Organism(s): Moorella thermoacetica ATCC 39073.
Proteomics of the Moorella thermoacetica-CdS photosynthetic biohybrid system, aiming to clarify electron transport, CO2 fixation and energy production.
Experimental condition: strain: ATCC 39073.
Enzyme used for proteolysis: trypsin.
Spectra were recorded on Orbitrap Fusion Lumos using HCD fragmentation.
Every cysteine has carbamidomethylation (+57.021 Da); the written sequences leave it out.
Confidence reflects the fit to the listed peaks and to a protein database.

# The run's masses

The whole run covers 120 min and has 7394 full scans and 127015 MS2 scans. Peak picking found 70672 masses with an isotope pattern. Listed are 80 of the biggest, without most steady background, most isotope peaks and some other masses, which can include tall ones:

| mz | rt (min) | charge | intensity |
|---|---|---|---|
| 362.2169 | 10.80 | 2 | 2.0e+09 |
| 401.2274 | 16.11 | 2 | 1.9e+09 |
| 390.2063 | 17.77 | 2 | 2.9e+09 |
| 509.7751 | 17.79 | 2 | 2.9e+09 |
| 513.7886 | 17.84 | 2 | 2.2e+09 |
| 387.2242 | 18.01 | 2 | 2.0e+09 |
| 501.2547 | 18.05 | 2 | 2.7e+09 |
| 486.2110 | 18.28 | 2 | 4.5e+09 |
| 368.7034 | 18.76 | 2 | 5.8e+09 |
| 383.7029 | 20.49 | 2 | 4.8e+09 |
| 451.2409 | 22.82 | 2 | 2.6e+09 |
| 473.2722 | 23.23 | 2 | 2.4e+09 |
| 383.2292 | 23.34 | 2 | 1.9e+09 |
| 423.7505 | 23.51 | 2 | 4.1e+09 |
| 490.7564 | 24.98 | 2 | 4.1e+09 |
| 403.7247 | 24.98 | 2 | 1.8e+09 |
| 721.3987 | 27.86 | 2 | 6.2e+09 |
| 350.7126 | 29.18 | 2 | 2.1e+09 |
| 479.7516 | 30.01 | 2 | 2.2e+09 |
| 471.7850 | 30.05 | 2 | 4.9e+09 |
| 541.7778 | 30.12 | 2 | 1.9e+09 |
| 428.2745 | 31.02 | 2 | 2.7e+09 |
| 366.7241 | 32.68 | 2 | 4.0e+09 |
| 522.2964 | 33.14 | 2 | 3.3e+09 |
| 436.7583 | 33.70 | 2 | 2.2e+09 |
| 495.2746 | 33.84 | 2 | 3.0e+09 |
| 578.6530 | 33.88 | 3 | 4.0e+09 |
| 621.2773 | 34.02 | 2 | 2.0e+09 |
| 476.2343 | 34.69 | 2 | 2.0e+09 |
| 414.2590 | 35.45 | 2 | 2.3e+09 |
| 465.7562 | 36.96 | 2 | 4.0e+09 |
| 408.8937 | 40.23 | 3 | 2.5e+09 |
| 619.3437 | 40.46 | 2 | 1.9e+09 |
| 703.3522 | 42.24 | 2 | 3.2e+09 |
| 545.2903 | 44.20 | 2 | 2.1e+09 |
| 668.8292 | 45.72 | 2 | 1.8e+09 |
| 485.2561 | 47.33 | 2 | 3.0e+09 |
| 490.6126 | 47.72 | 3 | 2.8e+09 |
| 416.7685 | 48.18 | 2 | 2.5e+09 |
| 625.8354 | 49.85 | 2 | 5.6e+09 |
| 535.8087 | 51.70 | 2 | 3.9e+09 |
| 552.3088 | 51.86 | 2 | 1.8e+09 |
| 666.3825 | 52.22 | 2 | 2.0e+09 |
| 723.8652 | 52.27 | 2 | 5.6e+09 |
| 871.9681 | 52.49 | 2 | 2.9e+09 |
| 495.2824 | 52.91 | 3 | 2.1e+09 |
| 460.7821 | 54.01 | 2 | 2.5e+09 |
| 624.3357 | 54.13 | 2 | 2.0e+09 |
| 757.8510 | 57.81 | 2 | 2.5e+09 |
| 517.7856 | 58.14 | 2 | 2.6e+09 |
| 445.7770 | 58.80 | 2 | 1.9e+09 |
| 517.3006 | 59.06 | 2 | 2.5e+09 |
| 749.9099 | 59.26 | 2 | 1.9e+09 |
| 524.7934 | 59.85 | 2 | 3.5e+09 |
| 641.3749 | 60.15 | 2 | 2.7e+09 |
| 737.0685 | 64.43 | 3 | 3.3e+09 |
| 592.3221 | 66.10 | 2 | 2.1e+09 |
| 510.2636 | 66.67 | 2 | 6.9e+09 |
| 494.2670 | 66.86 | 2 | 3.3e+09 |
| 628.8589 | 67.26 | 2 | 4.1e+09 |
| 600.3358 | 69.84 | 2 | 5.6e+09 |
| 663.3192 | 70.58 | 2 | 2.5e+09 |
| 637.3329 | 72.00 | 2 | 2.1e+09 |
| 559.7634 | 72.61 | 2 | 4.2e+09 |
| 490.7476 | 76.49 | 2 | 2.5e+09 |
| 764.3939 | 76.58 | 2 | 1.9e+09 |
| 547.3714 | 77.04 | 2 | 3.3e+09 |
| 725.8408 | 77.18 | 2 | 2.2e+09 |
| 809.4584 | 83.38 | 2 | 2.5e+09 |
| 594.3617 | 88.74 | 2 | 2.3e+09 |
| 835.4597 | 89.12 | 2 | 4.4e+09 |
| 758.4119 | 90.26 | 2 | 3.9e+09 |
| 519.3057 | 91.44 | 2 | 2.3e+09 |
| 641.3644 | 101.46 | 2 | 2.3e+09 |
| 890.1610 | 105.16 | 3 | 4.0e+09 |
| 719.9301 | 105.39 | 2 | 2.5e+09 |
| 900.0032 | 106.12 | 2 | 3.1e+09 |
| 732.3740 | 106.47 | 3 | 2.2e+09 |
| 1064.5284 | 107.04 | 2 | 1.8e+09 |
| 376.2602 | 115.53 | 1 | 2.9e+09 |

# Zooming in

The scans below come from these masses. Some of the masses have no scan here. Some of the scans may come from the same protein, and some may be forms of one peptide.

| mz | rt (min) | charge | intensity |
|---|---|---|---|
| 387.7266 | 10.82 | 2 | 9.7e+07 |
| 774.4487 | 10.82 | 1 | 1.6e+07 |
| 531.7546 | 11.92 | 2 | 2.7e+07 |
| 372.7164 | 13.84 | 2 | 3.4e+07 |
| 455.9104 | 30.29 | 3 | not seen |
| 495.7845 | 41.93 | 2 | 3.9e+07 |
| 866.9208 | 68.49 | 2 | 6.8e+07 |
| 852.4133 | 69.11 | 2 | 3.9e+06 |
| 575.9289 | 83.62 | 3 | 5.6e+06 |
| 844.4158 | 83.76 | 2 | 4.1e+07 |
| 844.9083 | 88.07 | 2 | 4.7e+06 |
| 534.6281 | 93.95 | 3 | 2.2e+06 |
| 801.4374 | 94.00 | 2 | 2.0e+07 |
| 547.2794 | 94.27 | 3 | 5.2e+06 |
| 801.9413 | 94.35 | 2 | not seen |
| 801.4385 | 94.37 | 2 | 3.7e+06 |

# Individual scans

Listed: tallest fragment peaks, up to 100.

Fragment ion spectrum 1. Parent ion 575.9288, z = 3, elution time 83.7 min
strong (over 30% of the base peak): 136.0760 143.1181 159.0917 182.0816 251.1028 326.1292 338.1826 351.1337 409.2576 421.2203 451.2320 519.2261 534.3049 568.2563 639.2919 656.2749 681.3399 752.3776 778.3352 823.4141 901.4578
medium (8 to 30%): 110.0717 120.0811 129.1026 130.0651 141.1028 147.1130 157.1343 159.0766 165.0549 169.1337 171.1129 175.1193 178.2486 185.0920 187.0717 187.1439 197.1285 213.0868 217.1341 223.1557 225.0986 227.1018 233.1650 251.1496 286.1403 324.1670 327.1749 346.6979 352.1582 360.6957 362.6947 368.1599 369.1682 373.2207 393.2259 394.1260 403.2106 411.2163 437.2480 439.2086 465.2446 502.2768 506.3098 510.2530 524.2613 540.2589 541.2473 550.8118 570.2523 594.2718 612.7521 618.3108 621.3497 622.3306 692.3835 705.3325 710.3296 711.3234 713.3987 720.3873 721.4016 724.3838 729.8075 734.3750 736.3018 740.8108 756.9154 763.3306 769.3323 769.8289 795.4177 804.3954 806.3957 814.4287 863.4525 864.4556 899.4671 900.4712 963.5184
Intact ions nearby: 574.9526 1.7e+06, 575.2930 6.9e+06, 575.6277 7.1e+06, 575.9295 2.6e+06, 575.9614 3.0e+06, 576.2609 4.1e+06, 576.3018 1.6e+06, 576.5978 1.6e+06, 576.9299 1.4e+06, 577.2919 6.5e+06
Proposed sequence: GLPFPNLMNSDQQAR, carrying a calcium ion in place of two protons (+37.947 Da) at an undetermined site, 0.40
Fragment ions:
* 519.2261 = y13^3+
* 778.3352 = y13^2+
* 143.1181 = a2
* 656.2749 = y11^2+
* 175.1193 = y1
* 769.8289 = y13-17^2+
* 120.0811 = F immonium
* 729.8075 = y12^2+
* 769.3323 = y13-18^2+
* 570.2523 = precursor-17^3+
* 502.2768 = y4
* 171.1129 = b2
* 721.4016 = b7-18

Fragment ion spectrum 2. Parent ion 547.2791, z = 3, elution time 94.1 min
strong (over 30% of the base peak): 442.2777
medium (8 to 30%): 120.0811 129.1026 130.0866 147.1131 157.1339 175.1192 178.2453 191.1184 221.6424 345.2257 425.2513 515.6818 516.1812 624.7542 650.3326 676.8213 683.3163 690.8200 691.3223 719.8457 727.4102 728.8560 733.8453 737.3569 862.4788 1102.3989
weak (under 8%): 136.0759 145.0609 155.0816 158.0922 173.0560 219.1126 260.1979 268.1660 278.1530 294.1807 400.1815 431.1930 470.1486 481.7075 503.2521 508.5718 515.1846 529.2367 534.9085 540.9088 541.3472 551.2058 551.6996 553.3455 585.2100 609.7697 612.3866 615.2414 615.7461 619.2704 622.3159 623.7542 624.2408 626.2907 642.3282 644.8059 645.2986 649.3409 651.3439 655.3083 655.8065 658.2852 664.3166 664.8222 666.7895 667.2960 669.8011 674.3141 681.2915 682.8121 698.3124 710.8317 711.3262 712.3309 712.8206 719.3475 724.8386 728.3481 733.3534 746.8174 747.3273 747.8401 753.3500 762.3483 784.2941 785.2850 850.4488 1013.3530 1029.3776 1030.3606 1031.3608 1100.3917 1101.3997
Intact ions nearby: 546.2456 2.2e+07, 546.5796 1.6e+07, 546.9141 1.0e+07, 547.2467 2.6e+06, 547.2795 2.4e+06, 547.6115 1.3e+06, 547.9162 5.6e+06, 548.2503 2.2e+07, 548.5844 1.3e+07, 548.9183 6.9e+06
Proposed sequence: no peptide assigned

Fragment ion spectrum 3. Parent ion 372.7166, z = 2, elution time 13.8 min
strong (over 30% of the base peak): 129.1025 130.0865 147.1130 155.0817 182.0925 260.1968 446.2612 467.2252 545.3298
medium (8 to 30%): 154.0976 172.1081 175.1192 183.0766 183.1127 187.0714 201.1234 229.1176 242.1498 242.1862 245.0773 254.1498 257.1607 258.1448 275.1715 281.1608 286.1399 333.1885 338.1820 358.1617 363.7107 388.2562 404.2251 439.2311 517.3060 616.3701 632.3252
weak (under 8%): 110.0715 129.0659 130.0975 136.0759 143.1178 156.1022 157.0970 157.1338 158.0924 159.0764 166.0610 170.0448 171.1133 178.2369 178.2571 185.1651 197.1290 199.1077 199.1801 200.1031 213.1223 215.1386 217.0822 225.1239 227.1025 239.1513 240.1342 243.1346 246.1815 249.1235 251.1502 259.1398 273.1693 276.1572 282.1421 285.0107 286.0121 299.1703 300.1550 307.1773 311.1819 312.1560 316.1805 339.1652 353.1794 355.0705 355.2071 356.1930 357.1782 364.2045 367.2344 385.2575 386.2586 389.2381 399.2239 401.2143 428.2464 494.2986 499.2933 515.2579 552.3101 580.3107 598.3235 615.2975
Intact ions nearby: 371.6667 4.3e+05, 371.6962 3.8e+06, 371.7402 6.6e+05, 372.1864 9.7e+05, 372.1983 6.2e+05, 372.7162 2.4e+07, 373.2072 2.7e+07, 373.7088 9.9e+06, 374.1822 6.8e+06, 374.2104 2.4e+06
Proposed sequence: QAVGELK, 0.99
Fragment ions:
* 446.2612 = y4
* 147.1130 = y1
* 260.1968 = y2
* 129.1025 = y1-18
* 467.2252 = b5-18
* 130.0865 = y1-17
* 182.0925 = b2-18
* 545.3298 = y5
* 363.7107 = precursor-18^2+
* 286.1399 = VGE internal
* 338.1820 = b4-18
* 281.1608 = b3-18
* 187.0714 = GE internal
* 172.1081 = a2
* 183.0766 = b2-17
* 616.3701 = y6
* 242.1862 = y2-18
* 282.1421 = b3-17
* 300.1550 = GEL internal
* 143.1178 = AV-28 internal
* 157.0970 = VG internal
* 580.3107 = b6-18
* 215.1386 = EL-28 internal
* 339.1652 = b4-17
* 200.1031 = b2
* 389.2381 = y3
* 273.1693 = y5^2+
* 159.0764 = GE-28 internal
* 428.2464 = y4-18
* 171.1133 = AV internal
* 243.1346 = EL internal
* 356.1930 = b4
* 364.2045 = precursor-17^2+
* 225.1239 = EL-18 internal
* 399.2239 = VGEL internal
* 357.1782 = AVGE internal
* 598.3235 = b6
* 299.1703 = b3

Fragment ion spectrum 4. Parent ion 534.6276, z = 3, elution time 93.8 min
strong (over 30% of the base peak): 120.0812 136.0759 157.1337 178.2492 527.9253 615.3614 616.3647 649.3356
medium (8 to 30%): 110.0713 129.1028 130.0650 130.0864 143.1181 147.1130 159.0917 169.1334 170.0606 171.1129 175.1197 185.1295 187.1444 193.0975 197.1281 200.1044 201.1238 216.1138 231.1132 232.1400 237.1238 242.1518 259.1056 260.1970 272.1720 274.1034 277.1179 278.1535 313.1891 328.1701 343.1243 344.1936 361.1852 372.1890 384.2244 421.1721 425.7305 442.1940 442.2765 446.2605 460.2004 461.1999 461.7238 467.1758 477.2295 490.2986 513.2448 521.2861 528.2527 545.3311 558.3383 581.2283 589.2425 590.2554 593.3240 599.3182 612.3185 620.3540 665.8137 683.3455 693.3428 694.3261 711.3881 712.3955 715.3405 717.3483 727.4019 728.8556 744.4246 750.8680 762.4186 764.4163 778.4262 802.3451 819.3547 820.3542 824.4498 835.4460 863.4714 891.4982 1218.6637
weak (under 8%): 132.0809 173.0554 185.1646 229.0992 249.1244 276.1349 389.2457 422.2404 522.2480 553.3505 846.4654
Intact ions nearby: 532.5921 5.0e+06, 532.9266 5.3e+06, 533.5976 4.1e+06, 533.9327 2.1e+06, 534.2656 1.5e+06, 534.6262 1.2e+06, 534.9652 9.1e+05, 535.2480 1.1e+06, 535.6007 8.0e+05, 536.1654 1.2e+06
Compared with scan 3, this peptide measures about 857.44 Da heavier. Recurring here: scan 3's y1, y2, y3, y4, y5 and y6.
Proposed sequence: AIQAPMVFQAVGELK, 0.99
Fragment ions:
* 120.0812 = F immonium
* 616.3647 = y6
* 157.1337 = a2
* 147.1130 = y1
* 891.4982 = y8
* 545.3311 = y5
* 129.1028 = y1-18
* 744.4246 = y7
* 446.2605 = y4
* 727.4019 = y7-17
* 313.1891 = b3
* 260.1970 = y2
* 384.2244 = b4
* 130.0864 = y1-17
* 185.1295 = b2
* 711.3881 = b7
* 1218.6637 = y11
* 328.1701 = PMV internal
* 612.3185 = b6
* 389.2457 = y3

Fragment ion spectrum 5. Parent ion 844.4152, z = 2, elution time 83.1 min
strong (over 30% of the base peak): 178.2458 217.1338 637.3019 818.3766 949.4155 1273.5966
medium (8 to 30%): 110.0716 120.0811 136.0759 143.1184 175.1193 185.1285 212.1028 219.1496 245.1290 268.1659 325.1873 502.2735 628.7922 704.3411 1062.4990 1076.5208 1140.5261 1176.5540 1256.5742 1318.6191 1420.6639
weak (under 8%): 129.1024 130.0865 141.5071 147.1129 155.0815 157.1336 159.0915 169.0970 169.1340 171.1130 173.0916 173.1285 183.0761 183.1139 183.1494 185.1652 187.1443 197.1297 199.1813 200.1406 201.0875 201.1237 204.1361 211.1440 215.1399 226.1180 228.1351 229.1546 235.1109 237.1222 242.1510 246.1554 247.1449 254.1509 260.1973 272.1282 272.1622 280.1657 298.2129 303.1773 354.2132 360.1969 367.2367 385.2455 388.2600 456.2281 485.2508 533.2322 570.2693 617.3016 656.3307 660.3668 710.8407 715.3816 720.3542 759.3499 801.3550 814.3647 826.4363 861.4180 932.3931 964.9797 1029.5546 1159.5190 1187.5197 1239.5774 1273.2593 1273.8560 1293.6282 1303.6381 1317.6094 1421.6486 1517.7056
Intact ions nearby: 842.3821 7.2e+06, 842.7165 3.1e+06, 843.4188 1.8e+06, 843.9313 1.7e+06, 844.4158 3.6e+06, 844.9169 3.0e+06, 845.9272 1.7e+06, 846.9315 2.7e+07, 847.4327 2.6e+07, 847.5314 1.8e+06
Proposed sequence: GLPFPNLMNSDQQAR, 0.99
Fragment ions:
* 1273.5966 = y11
* 217.1338 = PF-28 internal
* 949.4155 = y8
* 637.3019 = y11^2+
* 818.3766 = y7
* 1062.4990 = y9
* 212.1028 = PN internal
* 502.2735 = y4
* 175.1193 = y1
* 325.1873 = PNL internal
* 1176.5540 = y10
* 245.1290 = PF internal
* 120.0811 = F immonium
* 143.1184 = a2
* 1420.6639 = y12
* 268.1659 = b3
* 628.7922 = y11-17^2+
* 1256.5742 = y11-17
* 1517.7056 = y13
* 171.1130 = b2
* 228.1351 = NL internal
* 710.8407 = y12^2+
* 617.3016 = y5
* 200.1406 = NL-28 internal
* 456.2281 = PFPN internal
* 211.1440 = LP internal
* 801.3550 = y7-17
* 246.1554 = y2
* 570.2693 = PNLMN internal
* 1159.5190 = y10-17
* 932.3931 = y8-17
* 485.2508 = y4-17
* 183.1494 = LP-28 internal

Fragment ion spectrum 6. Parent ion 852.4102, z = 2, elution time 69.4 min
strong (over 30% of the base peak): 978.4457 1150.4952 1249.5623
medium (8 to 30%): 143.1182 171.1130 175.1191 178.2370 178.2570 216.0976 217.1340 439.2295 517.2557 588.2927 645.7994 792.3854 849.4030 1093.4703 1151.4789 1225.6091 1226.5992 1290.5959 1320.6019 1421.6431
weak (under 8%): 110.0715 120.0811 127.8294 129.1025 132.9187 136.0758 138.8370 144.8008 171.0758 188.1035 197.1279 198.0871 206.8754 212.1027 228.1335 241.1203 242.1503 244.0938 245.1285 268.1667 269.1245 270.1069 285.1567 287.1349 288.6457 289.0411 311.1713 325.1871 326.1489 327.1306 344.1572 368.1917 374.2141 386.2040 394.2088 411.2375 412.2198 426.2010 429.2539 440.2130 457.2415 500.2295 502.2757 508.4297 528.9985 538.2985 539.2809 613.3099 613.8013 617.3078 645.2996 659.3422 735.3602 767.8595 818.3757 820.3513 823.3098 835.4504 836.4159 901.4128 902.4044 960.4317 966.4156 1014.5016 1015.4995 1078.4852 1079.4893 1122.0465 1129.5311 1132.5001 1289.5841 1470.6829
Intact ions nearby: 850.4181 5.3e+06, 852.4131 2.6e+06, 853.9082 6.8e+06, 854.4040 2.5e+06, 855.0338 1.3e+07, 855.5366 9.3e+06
Relative to scan 5, the neutral mass is about 15.99 Da heavier. The peaks in common include scan 5's b2, b3, y1, y4, y5 and y7. Shifted by that mass, divided by the ion's charge: that scan's y9 to 1078.4852, y11 to 1289.5841, y11^2+ to 645.2996.
Proposed sequence: GLPFPNLM[+15.9949]NSDQQAR, 0.90
Fragment ions:
* 175.1191 = y1
* 143.1182 = a2
* 171.1130 = b2
* 645.2996 = y11^2+
* 818.3757 = y7
* 268.1667 = b3
* 1289.5841 = y11
* 502.2757 = y4
* 1015.4995 = y9-64 M+1
* 901.4128 = y8-64
* 1014.5016 = y9-64
* 617.3078 = y5
* 120.0811 = F immonium
* 374.2141 = y3
* 1078.4852 = y9

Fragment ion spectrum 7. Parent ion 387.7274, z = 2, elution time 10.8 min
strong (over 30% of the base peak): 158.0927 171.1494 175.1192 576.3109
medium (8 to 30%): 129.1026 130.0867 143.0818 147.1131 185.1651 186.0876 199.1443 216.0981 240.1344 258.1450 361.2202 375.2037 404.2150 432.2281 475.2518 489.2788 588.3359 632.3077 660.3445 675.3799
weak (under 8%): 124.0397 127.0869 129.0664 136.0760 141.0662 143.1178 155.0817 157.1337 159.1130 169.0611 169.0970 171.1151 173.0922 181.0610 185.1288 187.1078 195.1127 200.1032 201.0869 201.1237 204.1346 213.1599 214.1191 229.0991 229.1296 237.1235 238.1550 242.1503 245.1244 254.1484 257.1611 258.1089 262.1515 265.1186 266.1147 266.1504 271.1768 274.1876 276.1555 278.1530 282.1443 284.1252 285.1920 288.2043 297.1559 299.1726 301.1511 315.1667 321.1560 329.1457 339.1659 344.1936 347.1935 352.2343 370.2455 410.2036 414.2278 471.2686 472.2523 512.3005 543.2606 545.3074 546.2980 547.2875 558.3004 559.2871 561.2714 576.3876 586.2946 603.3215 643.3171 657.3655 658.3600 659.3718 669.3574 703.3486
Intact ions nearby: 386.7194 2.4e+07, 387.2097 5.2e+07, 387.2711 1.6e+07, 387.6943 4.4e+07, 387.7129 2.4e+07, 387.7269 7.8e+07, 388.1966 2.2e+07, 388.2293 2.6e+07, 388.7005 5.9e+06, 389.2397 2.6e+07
Proposed sequence: VVSQVSR, 0.99
Fragment ions:
* 576.3109 = y5
* 171.1494 = a2
* 175.1192 = y1
* 158.0927 = y1-17
* 216.0981 = SQ internal
* 675.3799 = y6
* 361.2202 = y3
* 489.2788 = y4
* 199.1443 = b2
* 245.1244 = y2-17
* 315.1667 = VSQ internal
* 344.1936 = y3-17
* 262.1515 = y2
* 472.2523 = y4-17
* 558.3004 = y5-18
* 559.2871 = y5-17
* 657.3655 = y6-18
* 187.1078 = VS internal
* 297.1559 = VSQ-18 internal
* 159.1130 = VS-28 internal
* 169.0970 = VS-18 internal
* 471.2686 = y4-18
Probably mixed in: NAIAGAEK [z=2] - y1 147.1131, b2 186.0876, y2 276.1555, b3 299.1726, y3 347.1935, y4 404.2150, y5 475.2518, y6 588.3359, y7 659.3718

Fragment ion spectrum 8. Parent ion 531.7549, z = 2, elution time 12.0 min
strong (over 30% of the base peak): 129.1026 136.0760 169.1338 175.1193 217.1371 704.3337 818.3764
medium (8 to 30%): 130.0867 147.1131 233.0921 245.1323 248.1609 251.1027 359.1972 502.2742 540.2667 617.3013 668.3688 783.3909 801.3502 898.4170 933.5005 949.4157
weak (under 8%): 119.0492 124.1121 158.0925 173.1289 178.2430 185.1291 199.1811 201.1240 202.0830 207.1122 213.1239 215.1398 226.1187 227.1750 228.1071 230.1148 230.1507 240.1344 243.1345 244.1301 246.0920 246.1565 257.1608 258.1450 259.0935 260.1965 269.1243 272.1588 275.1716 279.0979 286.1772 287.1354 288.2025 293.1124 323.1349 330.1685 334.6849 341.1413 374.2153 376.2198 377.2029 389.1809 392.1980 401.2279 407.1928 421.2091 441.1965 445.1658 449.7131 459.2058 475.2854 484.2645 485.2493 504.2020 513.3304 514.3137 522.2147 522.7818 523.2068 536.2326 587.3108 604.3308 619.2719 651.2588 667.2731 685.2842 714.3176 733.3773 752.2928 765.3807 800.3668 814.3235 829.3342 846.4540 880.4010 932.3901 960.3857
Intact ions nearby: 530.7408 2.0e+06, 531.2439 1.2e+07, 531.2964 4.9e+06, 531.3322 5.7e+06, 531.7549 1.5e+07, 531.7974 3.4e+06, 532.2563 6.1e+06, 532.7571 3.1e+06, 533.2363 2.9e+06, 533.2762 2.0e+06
Against scan 5, this peptide measures about 625.32 Da lighter. The peaks in common include that scan's y1, y2, y4, y5, y7 and y8.
Proposed sequence: LMNSDQQAR, 0.99
Fragment ions:
* 818.3764 = y7
* 217.1371 = a2
* 175.1193 = y1
* 704.3337 = y6
* 502.2742 = y4
* 949.4157 = y8
* 801.3502 = y7-17
* 617.3013 = y5
* 245.1323 = b2
* 246.1565 = y2
* 932.3901 = y8-17
* 374.2153 = y3
* 800.3668 = y7-18
* 485.2493 = y4-17
* 158.0925 = y1-17
* 484.2645 = y4-18
* 445.1658 = NSDQ internal

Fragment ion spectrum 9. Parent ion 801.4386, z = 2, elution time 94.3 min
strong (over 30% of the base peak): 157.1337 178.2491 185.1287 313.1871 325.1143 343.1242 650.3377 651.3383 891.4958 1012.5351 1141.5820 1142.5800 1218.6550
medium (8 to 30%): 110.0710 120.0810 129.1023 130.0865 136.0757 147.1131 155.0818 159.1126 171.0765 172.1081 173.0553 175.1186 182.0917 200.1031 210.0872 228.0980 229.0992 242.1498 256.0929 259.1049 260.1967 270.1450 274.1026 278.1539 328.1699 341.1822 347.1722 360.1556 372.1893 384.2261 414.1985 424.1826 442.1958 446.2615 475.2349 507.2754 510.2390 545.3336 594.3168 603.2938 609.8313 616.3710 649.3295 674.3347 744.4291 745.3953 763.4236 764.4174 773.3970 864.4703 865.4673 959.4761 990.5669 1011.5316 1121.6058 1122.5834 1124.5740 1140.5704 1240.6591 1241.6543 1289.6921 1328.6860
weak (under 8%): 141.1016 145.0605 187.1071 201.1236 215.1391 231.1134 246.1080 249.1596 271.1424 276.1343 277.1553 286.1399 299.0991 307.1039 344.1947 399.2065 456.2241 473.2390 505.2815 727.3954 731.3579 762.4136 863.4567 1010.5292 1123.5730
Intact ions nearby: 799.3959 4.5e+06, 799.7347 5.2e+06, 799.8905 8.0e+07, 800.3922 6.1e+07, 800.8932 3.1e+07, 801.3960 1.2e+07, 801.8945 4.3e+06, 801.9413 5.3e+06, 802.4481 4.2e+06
Same neutral mass as scan 4, in a different charge state and at about the same time. Recurring here: scan 4's y1, y2, y4, y5, y6, y7, y8 and y11.
Proposed sequence: AIQAPMVFQAVGELK, 0.99
Fragment ions:
* 1218.6550 = y11
* 313.1871 = b3
* 157.1337 = a2
* 891.4958 = y8
* 185.1287 = b2
* 1289.6921 = y12
* 446.2615 = y4
* 616.3710 = y6
* 674.3347 = PMVFQA internal
* 990.5669 = y9
* 328.1699 = PMV internal
* 384.2261 = b4
* 147.1131 = y1
* 545.3336 = y5
* 129.1023 = y1-18
* 260.1967 = y2
* 475.2349 = PMVF internal
* 603.2938 = PMVFQ internal
* 744.4291 = y7
* 609.8313 = y11^2+
* 120.0810 = F immonium
* 1121.6058 = y10
* 130.0865 = y1-17
* 594.3168 = b6-18
* 347.1722 = FQA internal
* 727.3954 = y7-17
* 399.2065 = APMV internal
* 286.1399 = VGE internal

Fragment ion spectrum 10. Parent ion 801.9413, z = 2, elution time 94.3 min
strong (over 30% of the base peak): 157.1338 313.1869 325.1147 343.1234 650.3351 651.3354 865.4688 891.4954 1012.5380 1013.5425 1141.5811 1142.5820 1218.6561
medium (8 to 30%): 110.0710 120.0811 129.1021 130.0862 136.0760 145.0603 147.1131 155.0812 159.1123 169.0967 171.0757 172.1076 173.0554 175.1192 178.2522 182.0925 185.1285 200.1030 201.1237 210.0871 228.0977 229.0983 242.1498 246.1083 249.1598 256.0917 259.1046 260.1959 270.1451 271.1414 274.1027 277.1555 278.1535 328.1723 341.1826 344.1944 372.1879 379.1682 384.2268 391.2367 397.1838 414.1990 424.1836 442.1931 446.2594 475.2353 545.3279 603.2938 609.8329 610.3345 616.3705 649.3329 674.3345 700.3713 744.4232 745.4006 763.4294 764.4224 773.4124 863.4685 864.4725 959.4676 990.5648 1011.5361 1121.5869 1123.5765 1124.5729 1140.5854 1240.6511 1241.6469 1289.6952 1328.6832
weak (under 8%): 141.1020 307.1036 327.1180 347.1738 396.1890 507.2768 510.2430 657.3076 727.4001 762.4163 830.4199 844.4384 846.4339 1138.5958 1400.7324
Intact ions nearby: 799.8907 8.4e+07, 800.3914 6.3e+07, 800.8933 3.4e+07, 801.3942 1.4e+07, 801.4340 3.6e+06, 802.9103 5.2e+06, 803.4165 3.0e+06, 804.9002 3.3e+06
Proposed sequence: AIQAPMVFQAVGELK as its M+1 isotope, 0.99
Fragment ions:
* 1218.6561 = y11
* 313.1869 = b3
* 157.1338 = a2
* 891.4954 = y8
* 185.1285 = b2
* 446.2594 = y4
* 616.3705 = y6
* 674.3345 = PMVFQA internal
* 990.5648 = y9
* 147.1131 = y1
* 1289.6952 = y12
* 545.3279 = y5
* 384.2268 = b4
* 129.1021 = y1-18
* 603.2938 = PMVFQ internal
* 744.4232 = y7
* 120.0811 = F immonium
* 260.1959 = y2
* 475.2353 = PMVF internal
* 130.0862 = y1-17
* 700.3713 = y13-18^2+
* 610.3345 = y11^2+ M+1
* 609.8329 = y11^2+
* 347.1738 = FQA internal
* 727.4001 = y7-17
* 1138.5958 = b11-18
* 1400.7324 = y13-17

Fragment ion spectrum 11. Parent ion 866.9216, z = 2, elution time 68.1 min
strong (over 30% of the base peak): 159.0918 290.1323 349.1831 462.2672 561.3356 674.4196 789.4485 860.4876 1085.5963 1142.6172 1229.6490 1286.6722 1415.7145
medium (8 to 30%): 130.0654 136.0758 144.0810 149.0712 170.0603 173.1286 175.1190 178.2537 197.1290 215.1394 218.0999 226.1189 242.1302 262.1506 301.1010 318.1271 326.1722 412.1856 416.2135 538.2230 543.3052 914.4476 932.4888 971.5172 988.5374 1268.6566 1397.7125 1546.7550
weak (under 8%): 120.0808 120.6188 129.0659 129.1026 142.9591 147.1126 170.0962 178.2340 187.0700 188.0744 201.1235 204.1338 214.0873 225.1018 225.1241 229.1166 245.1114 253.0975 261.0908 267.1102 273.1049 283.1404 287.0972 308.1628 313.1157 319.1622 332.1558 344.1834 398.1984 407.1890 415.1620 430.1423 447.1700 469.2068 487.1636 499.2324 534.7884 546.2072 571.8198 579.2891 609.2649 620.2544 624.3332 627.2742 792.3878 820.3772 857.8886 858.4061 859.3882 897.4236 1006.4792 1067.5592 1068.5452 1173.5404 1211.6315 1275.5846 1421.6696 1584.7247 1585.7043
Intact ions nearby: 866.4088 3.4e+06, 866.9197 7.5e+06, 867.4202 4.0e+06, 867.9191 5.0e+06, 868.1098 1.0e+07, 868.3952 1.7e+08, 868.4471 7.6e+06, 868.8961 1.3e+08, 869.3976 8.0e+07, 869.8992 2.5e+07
Proposed sequence: WMEGSGPQADIVISSR, 0.99
Fragment ions:
* 1142.6172 = y11
* 1286.6722 = y13
* 1085.5963 = y10
* 1415.7145 = y14
* 290.1323 = a2
* 860.4876 = y8
* 674.4196 = y6
* 789.4485 = y7
* 1229.6490 = y12
* 159.0918 = W immonium
* 349.1831 = y3
* 561.3356 = y5
* 462.2672 = y4
* 1397.7125 = y14-18
* 318.1271 = b2
* 175.1190 = y1
* 543.3052 = y10^2+
* 1546.7550 = y15
* 226.1189 = PQ internal
* 173.1286 = IS-28 internal
* 988.5374 = y9
* 971.5172 = y9-17
* 1268.6566 = y13-18
* 412.1856 = PQAD internal
* 262.1506 = y2
* 534.7884 = y10-17^2+
* 332.1558 = y3-17
* 201.1235 = IS internal
* 447.1700 = b3
* 283.1404 = GPQ internal
* 261.0908 = ME internal
* 1211.6315 = y12-18
* 624.3332 = PQADIV internal
* 858.4061 = precursor-17^2+
* 187.0700 = EG internal
* 229.1166 = DI internal

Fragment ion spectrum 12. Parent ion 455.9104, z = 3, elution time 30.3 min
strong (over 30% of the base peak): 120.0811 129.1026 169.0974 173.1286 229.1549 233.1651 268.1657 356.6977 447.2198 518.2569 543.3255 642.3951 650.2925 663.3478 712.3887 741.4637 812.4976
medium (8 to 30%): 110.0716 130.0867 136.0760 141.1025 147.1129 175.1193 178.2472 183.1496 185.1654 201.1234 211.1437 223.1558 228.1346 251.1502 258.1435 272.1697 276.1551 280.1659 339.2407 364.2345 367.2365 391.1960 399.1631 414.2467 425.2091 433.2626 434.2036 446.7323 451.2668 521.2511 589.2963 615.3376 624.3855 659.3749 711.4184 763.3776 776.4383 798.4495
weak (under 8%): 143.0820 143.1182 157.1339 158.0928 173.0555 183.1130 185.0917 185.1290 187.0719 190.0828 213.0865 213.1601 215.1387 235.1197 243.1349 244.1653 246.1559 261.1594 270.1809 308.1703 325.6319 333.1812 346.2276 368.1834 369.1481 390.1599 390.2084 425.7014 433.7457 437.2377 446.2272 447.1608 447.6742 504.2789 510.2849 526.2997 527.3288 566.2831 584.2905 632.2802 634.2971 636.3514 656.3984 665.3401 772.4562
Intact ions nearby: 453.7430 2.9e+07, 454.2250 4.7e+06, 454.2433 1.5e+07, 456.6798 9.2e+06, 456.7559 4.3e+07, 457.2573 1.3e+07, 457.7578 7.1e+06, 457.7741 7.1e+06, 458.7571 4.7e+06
Proposed sequence: HLISPDLAAGGGEK as its M+1 isotope, 0.99
Fragment ions:
* 663.3478 = b6
* 518.2569 = y6
* 447.2198 = y5
* 129.1026 = y1-18
* 251.1502 = b2
* 589.2963 = y7
* 223.1558 = a2
* 110.0716 = H immonium
* 451.2668 = b4
* 147.1129 = y1
* 776.4383 = b7
* 364.2345 = b3
* 130.0867 = y1-17
* 276.1551 = y2
* 258.1435 = y2-18
* 346.2276 = b3-18
* 333.1812 = y3

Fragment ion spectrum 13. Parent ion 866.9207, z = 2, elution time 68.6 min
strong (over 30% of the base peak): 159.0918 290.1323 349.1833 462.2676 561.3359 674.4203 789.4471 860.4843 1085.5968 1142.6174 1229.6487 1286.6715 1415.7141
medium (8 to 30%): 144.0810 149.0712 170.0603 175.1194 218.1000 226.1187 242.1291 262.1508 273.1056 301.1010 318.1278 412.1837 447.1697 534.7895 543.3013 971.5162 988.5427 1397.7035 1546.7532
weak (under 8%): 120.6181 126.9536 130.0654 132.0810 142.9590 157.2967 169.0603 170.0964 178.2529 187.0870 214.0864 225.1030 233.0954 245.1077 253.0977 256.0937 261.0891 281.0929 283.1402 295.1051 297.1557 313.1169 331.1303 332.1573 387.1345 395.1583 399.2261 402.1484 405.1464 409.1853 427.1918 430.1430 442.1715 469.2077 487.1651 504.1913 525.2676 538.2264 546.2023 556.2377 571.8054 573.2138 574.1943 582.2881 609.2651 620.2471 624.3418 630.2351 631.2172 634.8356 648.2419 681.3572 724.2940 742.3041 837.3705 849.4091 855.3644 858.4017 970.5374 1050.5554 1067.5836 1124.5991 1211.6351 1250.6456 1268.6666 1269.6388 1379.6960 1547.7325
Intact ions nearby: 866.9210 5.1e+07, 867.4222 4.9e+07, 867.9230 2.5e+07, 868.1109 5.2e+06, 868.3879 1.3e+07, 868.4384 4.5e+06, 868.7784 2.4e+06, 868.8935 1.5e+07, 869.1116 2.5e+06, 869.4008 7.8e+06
The same precursor as scan 11 and at about the same time. Recurring here: that scan's y9, y10, y10^2+, y11, y12, y13, y14 and y15.
Proposed sequence: WMEGSGPQADIVISSR, 0.99
Fragment ions:
* 1142.6174 = y11
* 1286.6715 = y13
* 1085.5968 = y10
* 1415.7141 = y14
* 860.4843 = y8
* 674.4203 = y6
* 290.1323 = a2
* 789.4471 = y7
* 349.1833 = y3
* 1229.6487 = y12
* 159.0918 = W immonium
* 462.2676 = y4
* 561.3359 = y5
* 318.1278 = b2
* 1546.7532 = y15
* 1397.7035 = y14-18
* 543.3013 = y10^2+
* 988.5427 = y9
* 226.1187 = PQ internal
* 175.1194 = y1
* 971.5162 = y9-17
* 262.1508 = y2
* 534.7895 = y10-17^2+
* 412.1837 = PQAD internal
* 447.1697 = b3
* 1268.6666 = y13-18
* 261.0891 = ME internal
* 1211.6351 = y12-18
* 1269.6388 = y13-17
* 283.1402 = GPQ internal
* 233.0954 = ME-28 internal
* 332.1573 = y3-17
* 1124.5991 = y11-18
* 504.1913 = b4
* 1067.5836 = y10-18
* 525.2676 = PQADI internal
* 573.2138 = b5-18
* 648.2419 = b6
* 620.2471 = a6
* 858.4017 = precursor-17^2+
* 297.1557 = PQA internal
* 970.5374 = y9-18
* 405.1464 = MEGS internal
* 630.2351 = b6-18
* 399.2261 = ADIV internal
* 634.8356 = y13-18^2+

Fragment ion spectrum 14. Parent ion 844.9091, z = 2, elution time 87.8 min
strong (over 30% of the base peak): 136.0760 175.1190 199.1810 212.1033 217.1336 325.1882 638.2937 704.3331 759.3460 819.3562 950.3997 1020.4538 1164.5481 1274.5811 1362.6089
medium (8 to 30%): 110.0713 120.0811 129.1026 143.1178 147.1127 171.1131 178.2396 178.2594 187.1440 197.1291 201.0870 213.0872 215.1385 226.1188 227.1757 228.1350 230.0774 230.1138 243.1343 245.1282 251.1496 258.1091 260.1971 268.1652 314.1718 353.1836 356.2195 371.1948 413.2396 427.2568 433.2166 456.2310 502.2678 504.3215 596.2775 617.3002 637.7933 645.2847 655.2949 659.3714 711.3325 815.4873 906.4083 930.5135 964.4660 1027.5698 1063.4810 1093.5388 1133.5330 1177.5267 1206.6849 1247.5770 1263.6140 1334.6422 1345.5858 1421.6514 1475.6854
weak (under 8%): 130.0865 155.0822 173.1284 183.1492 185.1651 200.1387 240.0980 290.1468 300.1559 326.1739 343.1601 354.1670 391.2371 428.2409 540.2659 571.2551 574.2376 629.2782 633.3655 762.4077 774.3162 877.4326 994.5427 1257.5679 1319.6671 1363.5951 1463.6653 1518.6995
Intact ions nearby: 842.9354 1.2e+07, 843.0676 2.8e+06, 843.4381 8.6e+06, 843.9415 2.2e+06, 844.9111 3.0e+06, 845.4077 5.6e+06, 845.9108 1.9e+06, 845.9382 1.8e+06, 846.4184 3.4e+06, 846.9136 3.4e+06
Compared with scan 5, the neutral mass is about 0.99 Da heavier. Shared peaks include that scan's b2, b3, y1, y4 and y5. Moved by the same mass: scan 5's y7 to 819.3562, y8 to 950.3997, y9 to 1063.4810, y10 to 1177.5267, y11 to 1274.5811.
Proposed sequence: GLPFPNLMN[+0.9840]SDQQAR, 0.99
Fragment ions:
* 1274.5811 = y11
* 819.3562 = y7
* 704.3331 = y6
* 950.3997 = y8
* 325.1882 = PNL internal
* 175.1190 = y1
* 638.2937 = y11^2+ M+1
* 637.7933 = y11^2+
* 502.2678 = y4
* 1063.4810 = y9
* 1177.5267 = y10
* 268.1652 = b3
* 143.1178 = a2
* 120.0811 = F immonium
* 171.1131 = b2
* 617.3002 = y5
* 1421.6514 = y12
* 711.3325 = y12^2+
* 456.2310 = PNLM internal
* 1518.6995 = y13
* 629.2782 = y11-17^2+
* 571.2551 = PNLMN[+0.9840] internal

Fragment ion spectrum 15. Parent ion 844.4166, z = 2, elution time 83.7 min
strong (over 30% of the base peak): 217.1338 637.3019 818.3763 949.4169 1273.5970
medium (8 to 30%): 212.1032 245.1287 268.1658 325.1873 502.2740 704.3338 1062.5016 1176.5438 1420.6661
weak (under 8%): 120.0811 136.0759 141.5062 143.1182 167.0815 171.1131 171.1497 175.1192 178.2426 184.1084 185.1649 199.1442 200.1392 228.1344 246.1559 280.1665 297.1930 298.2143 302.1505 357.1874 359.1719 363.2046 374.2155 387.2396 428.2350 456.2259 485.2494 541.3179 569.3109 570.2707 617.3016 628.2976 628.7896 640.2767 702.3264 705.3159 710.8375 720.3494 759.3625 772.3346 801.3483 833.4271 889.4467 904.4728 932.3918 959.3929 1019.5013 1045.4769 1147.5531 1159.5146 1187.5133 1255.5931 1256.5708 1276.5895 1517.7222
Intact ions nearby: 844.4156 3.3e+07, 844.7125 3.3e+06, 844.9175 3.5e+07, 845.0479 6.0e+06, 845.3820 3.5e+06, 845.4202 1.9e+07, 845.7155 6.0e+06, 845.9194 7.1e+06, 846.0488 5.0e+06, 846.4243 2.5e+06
The same precursor as scan 5. Shared peaks include scan 5's y8, y9, y10, y11, y11^2+, y12, y12^2+ and y13.
Proposed sequence: GLPFPNLMNSDQQAR, 0.99
Fragment ions:
* 1273.5970 = y11
* 949.4169 = y8
* 217.1338 = PF-28 internal
* 637.3019 = y11^2+
* 818.3763 = y7
* 1062.5016 = y9
* 212.1032 = PN internal
* 502.2740 = y4
* 1176.5438 = y10
* 325.1873 = PNL internal
* 245.1287 = PF internal
* 704.3338 = y6
* 1420.6661 = y12
* 268.1658 = b3
* 628.7896 = y11-17^2+
* 1256.5708 = y11-17
* 175.1192 = y1
* 710.8375 = y12^2+
* 1517.7222 = y13
* 617.3016 = y5
* 143.1182 = a2
* 759.3625 = y13^2+
* 456.2259 = PFPN internal
* 801.3483 = y7-17
* 1159.5146 = y10-17
* 374.2155 = y3
* 246.1559 = y2
* 569.3109 = PFPNL internal
* 932.3918 = y8-17
* 184.1084 = PN-28 internal
* 120.0811 = F immonium
* 628.2976 = y11-18^2+
* 171.1131 = b2
* 1255.5931 = y11-18
* 200.1392 = NL-28 internal
* 570.2707 = PNLMN internal
* 485.2494 = y4-17
* 359.1719 = FPN internal
* 228.1344 = NL internal
* 702.3264 = y12-17^2+
* 1045.4769 = y9-17
* 357.1874 = y3-17

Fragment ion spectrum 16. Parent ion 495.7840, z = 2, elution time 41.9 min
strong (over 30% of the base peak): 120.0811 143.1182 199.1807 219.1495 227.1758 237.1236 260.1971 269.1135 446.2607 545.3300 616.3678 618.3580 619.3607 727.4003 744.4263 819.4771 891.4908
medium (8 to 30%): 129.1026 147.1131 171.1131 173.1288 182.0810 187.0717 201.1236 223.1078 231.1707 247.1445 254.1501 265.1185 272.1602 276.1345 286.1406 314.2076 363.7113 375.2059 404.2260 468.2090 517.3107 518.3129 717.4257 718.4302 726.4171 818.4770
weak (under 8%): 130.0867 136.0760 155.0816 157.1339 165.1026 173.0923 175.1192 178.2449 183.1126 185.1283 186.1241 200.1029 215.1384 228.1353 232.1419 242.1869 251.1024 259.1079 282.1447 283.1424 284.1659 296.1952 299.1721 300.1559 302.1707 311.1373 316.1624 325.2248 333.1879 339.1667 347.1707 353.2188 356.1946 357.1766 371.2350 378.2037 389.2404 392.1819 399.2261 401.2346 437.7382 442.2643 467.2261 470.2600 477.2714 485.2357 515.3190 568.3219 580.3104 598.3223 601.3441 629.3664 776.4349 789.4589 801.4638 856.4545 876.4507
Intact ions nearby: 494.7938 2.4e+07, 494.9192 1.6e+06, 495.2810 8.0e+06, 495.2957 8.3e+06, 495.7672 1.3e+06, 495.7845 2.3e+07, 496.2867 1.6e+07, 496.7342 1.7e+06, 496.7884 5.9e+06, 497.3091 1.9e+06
Relative to scan 3, the neutral mass is about 246.13 Da heavier. Recurring here: that scan's y1, y2, y3, y4, y5 and y6.
Proposed sequence: VFQAVGELK, 0.99
Fragment ions:
* 219.1495 = a2
* 616.3678 = y6
* 744.4263 = y7
* 120.0811 = F immonium
* 727.4003 = y7-17
* 446.2607 = y4
* 891.4908 = y8
* 545.3300 = y5
* 143.1182 = AV-28 internal
* 260.1971 = y2
* 363.7113 = y7-18^2+
* 247.1445 = b2
* 726.4171 = y7-18
* 276.1345 = FQ internal
* 147.1131 = y1
* 171.1131 = AV internal
* 129.1026 = y1-18
* 375.2059 = b3
* 286.1406 = VGE internal
* 187.0717 = GE internal
* 357.1766 = AVGE internal
* 347.1707 = FQA internal
* 130.0867 = y1-17
* 299.1721 = QAV internal
* 300.1559 = GEL internal
* 200.1029 = QA internal
* 437.7382 = y8-17^2+
* 242.1869 = y2-18
* 389.2404 = y3
* 282.1447 = GEL-18 internal
* 399.2261 = VGEL internal
* 228.1353 = AVG internal
* 356.1946 = QAVG internal

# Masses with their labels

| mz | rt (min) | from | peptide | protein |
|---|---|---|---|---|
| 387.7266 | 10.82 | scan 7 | VVSQVSR | mcsB |
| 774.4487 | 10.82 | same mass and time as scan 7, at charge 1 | VVSQVSR | mcsB |
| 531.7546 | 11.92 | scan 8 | LMNSDQQAR | mcsB |
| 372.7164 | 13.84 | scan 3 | QAVGELK | mcsB |
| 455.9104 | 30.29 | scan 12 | HLISPDLAAGGGEK as its M+1 isotope | mcsB |
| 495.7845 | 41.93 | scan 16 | VFQAVGELK | mcsB |
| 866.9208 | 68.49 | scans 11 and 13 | WMEGSGPQADIVISSR | mcsB |
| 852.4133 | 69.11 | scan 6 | GLPFPNLM[+15.9949]NSDQQAR | mcsB |
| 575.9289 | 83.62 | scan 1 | GLPFPNLMNSDQQAR with a calcium ion in place of two protons (+37.947 Da) (unlocalised) (only a guess) | mcsB, if the peptide is right |
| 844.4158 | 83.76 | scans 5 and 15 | GLPFPNLMNSDQQAR | mcsB |
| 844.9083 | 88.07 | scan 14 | GLPFPNLMN[+0.9840]SDQQAR | mcsB |
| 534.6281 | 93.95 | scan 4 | AIQAPMVFQAVGELK | mcsB |
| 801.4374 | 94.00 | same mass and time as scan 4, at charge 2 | AIQAPMVFQAVGELK | mcsB |
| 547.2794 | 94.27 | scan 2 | no label | - |
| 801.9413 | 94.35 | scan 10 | AIQAPMVFQAVGELK as its M+1 isotope | mcsB |
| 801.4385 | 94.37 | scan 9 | AIQAPMVFQAVGELK | mcsB |

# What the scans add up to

- Scans 3, 4, 5, 6, 7, 8, 9, 10, 11, 12, 13, 14, 15 and 16: 8 peptides of Protein-arginine kinase (mcsB, Q2RM40). These scans cover residues 11-26, 35-71 and 90-103 of its 350 residues. Scan 1 may belong here too.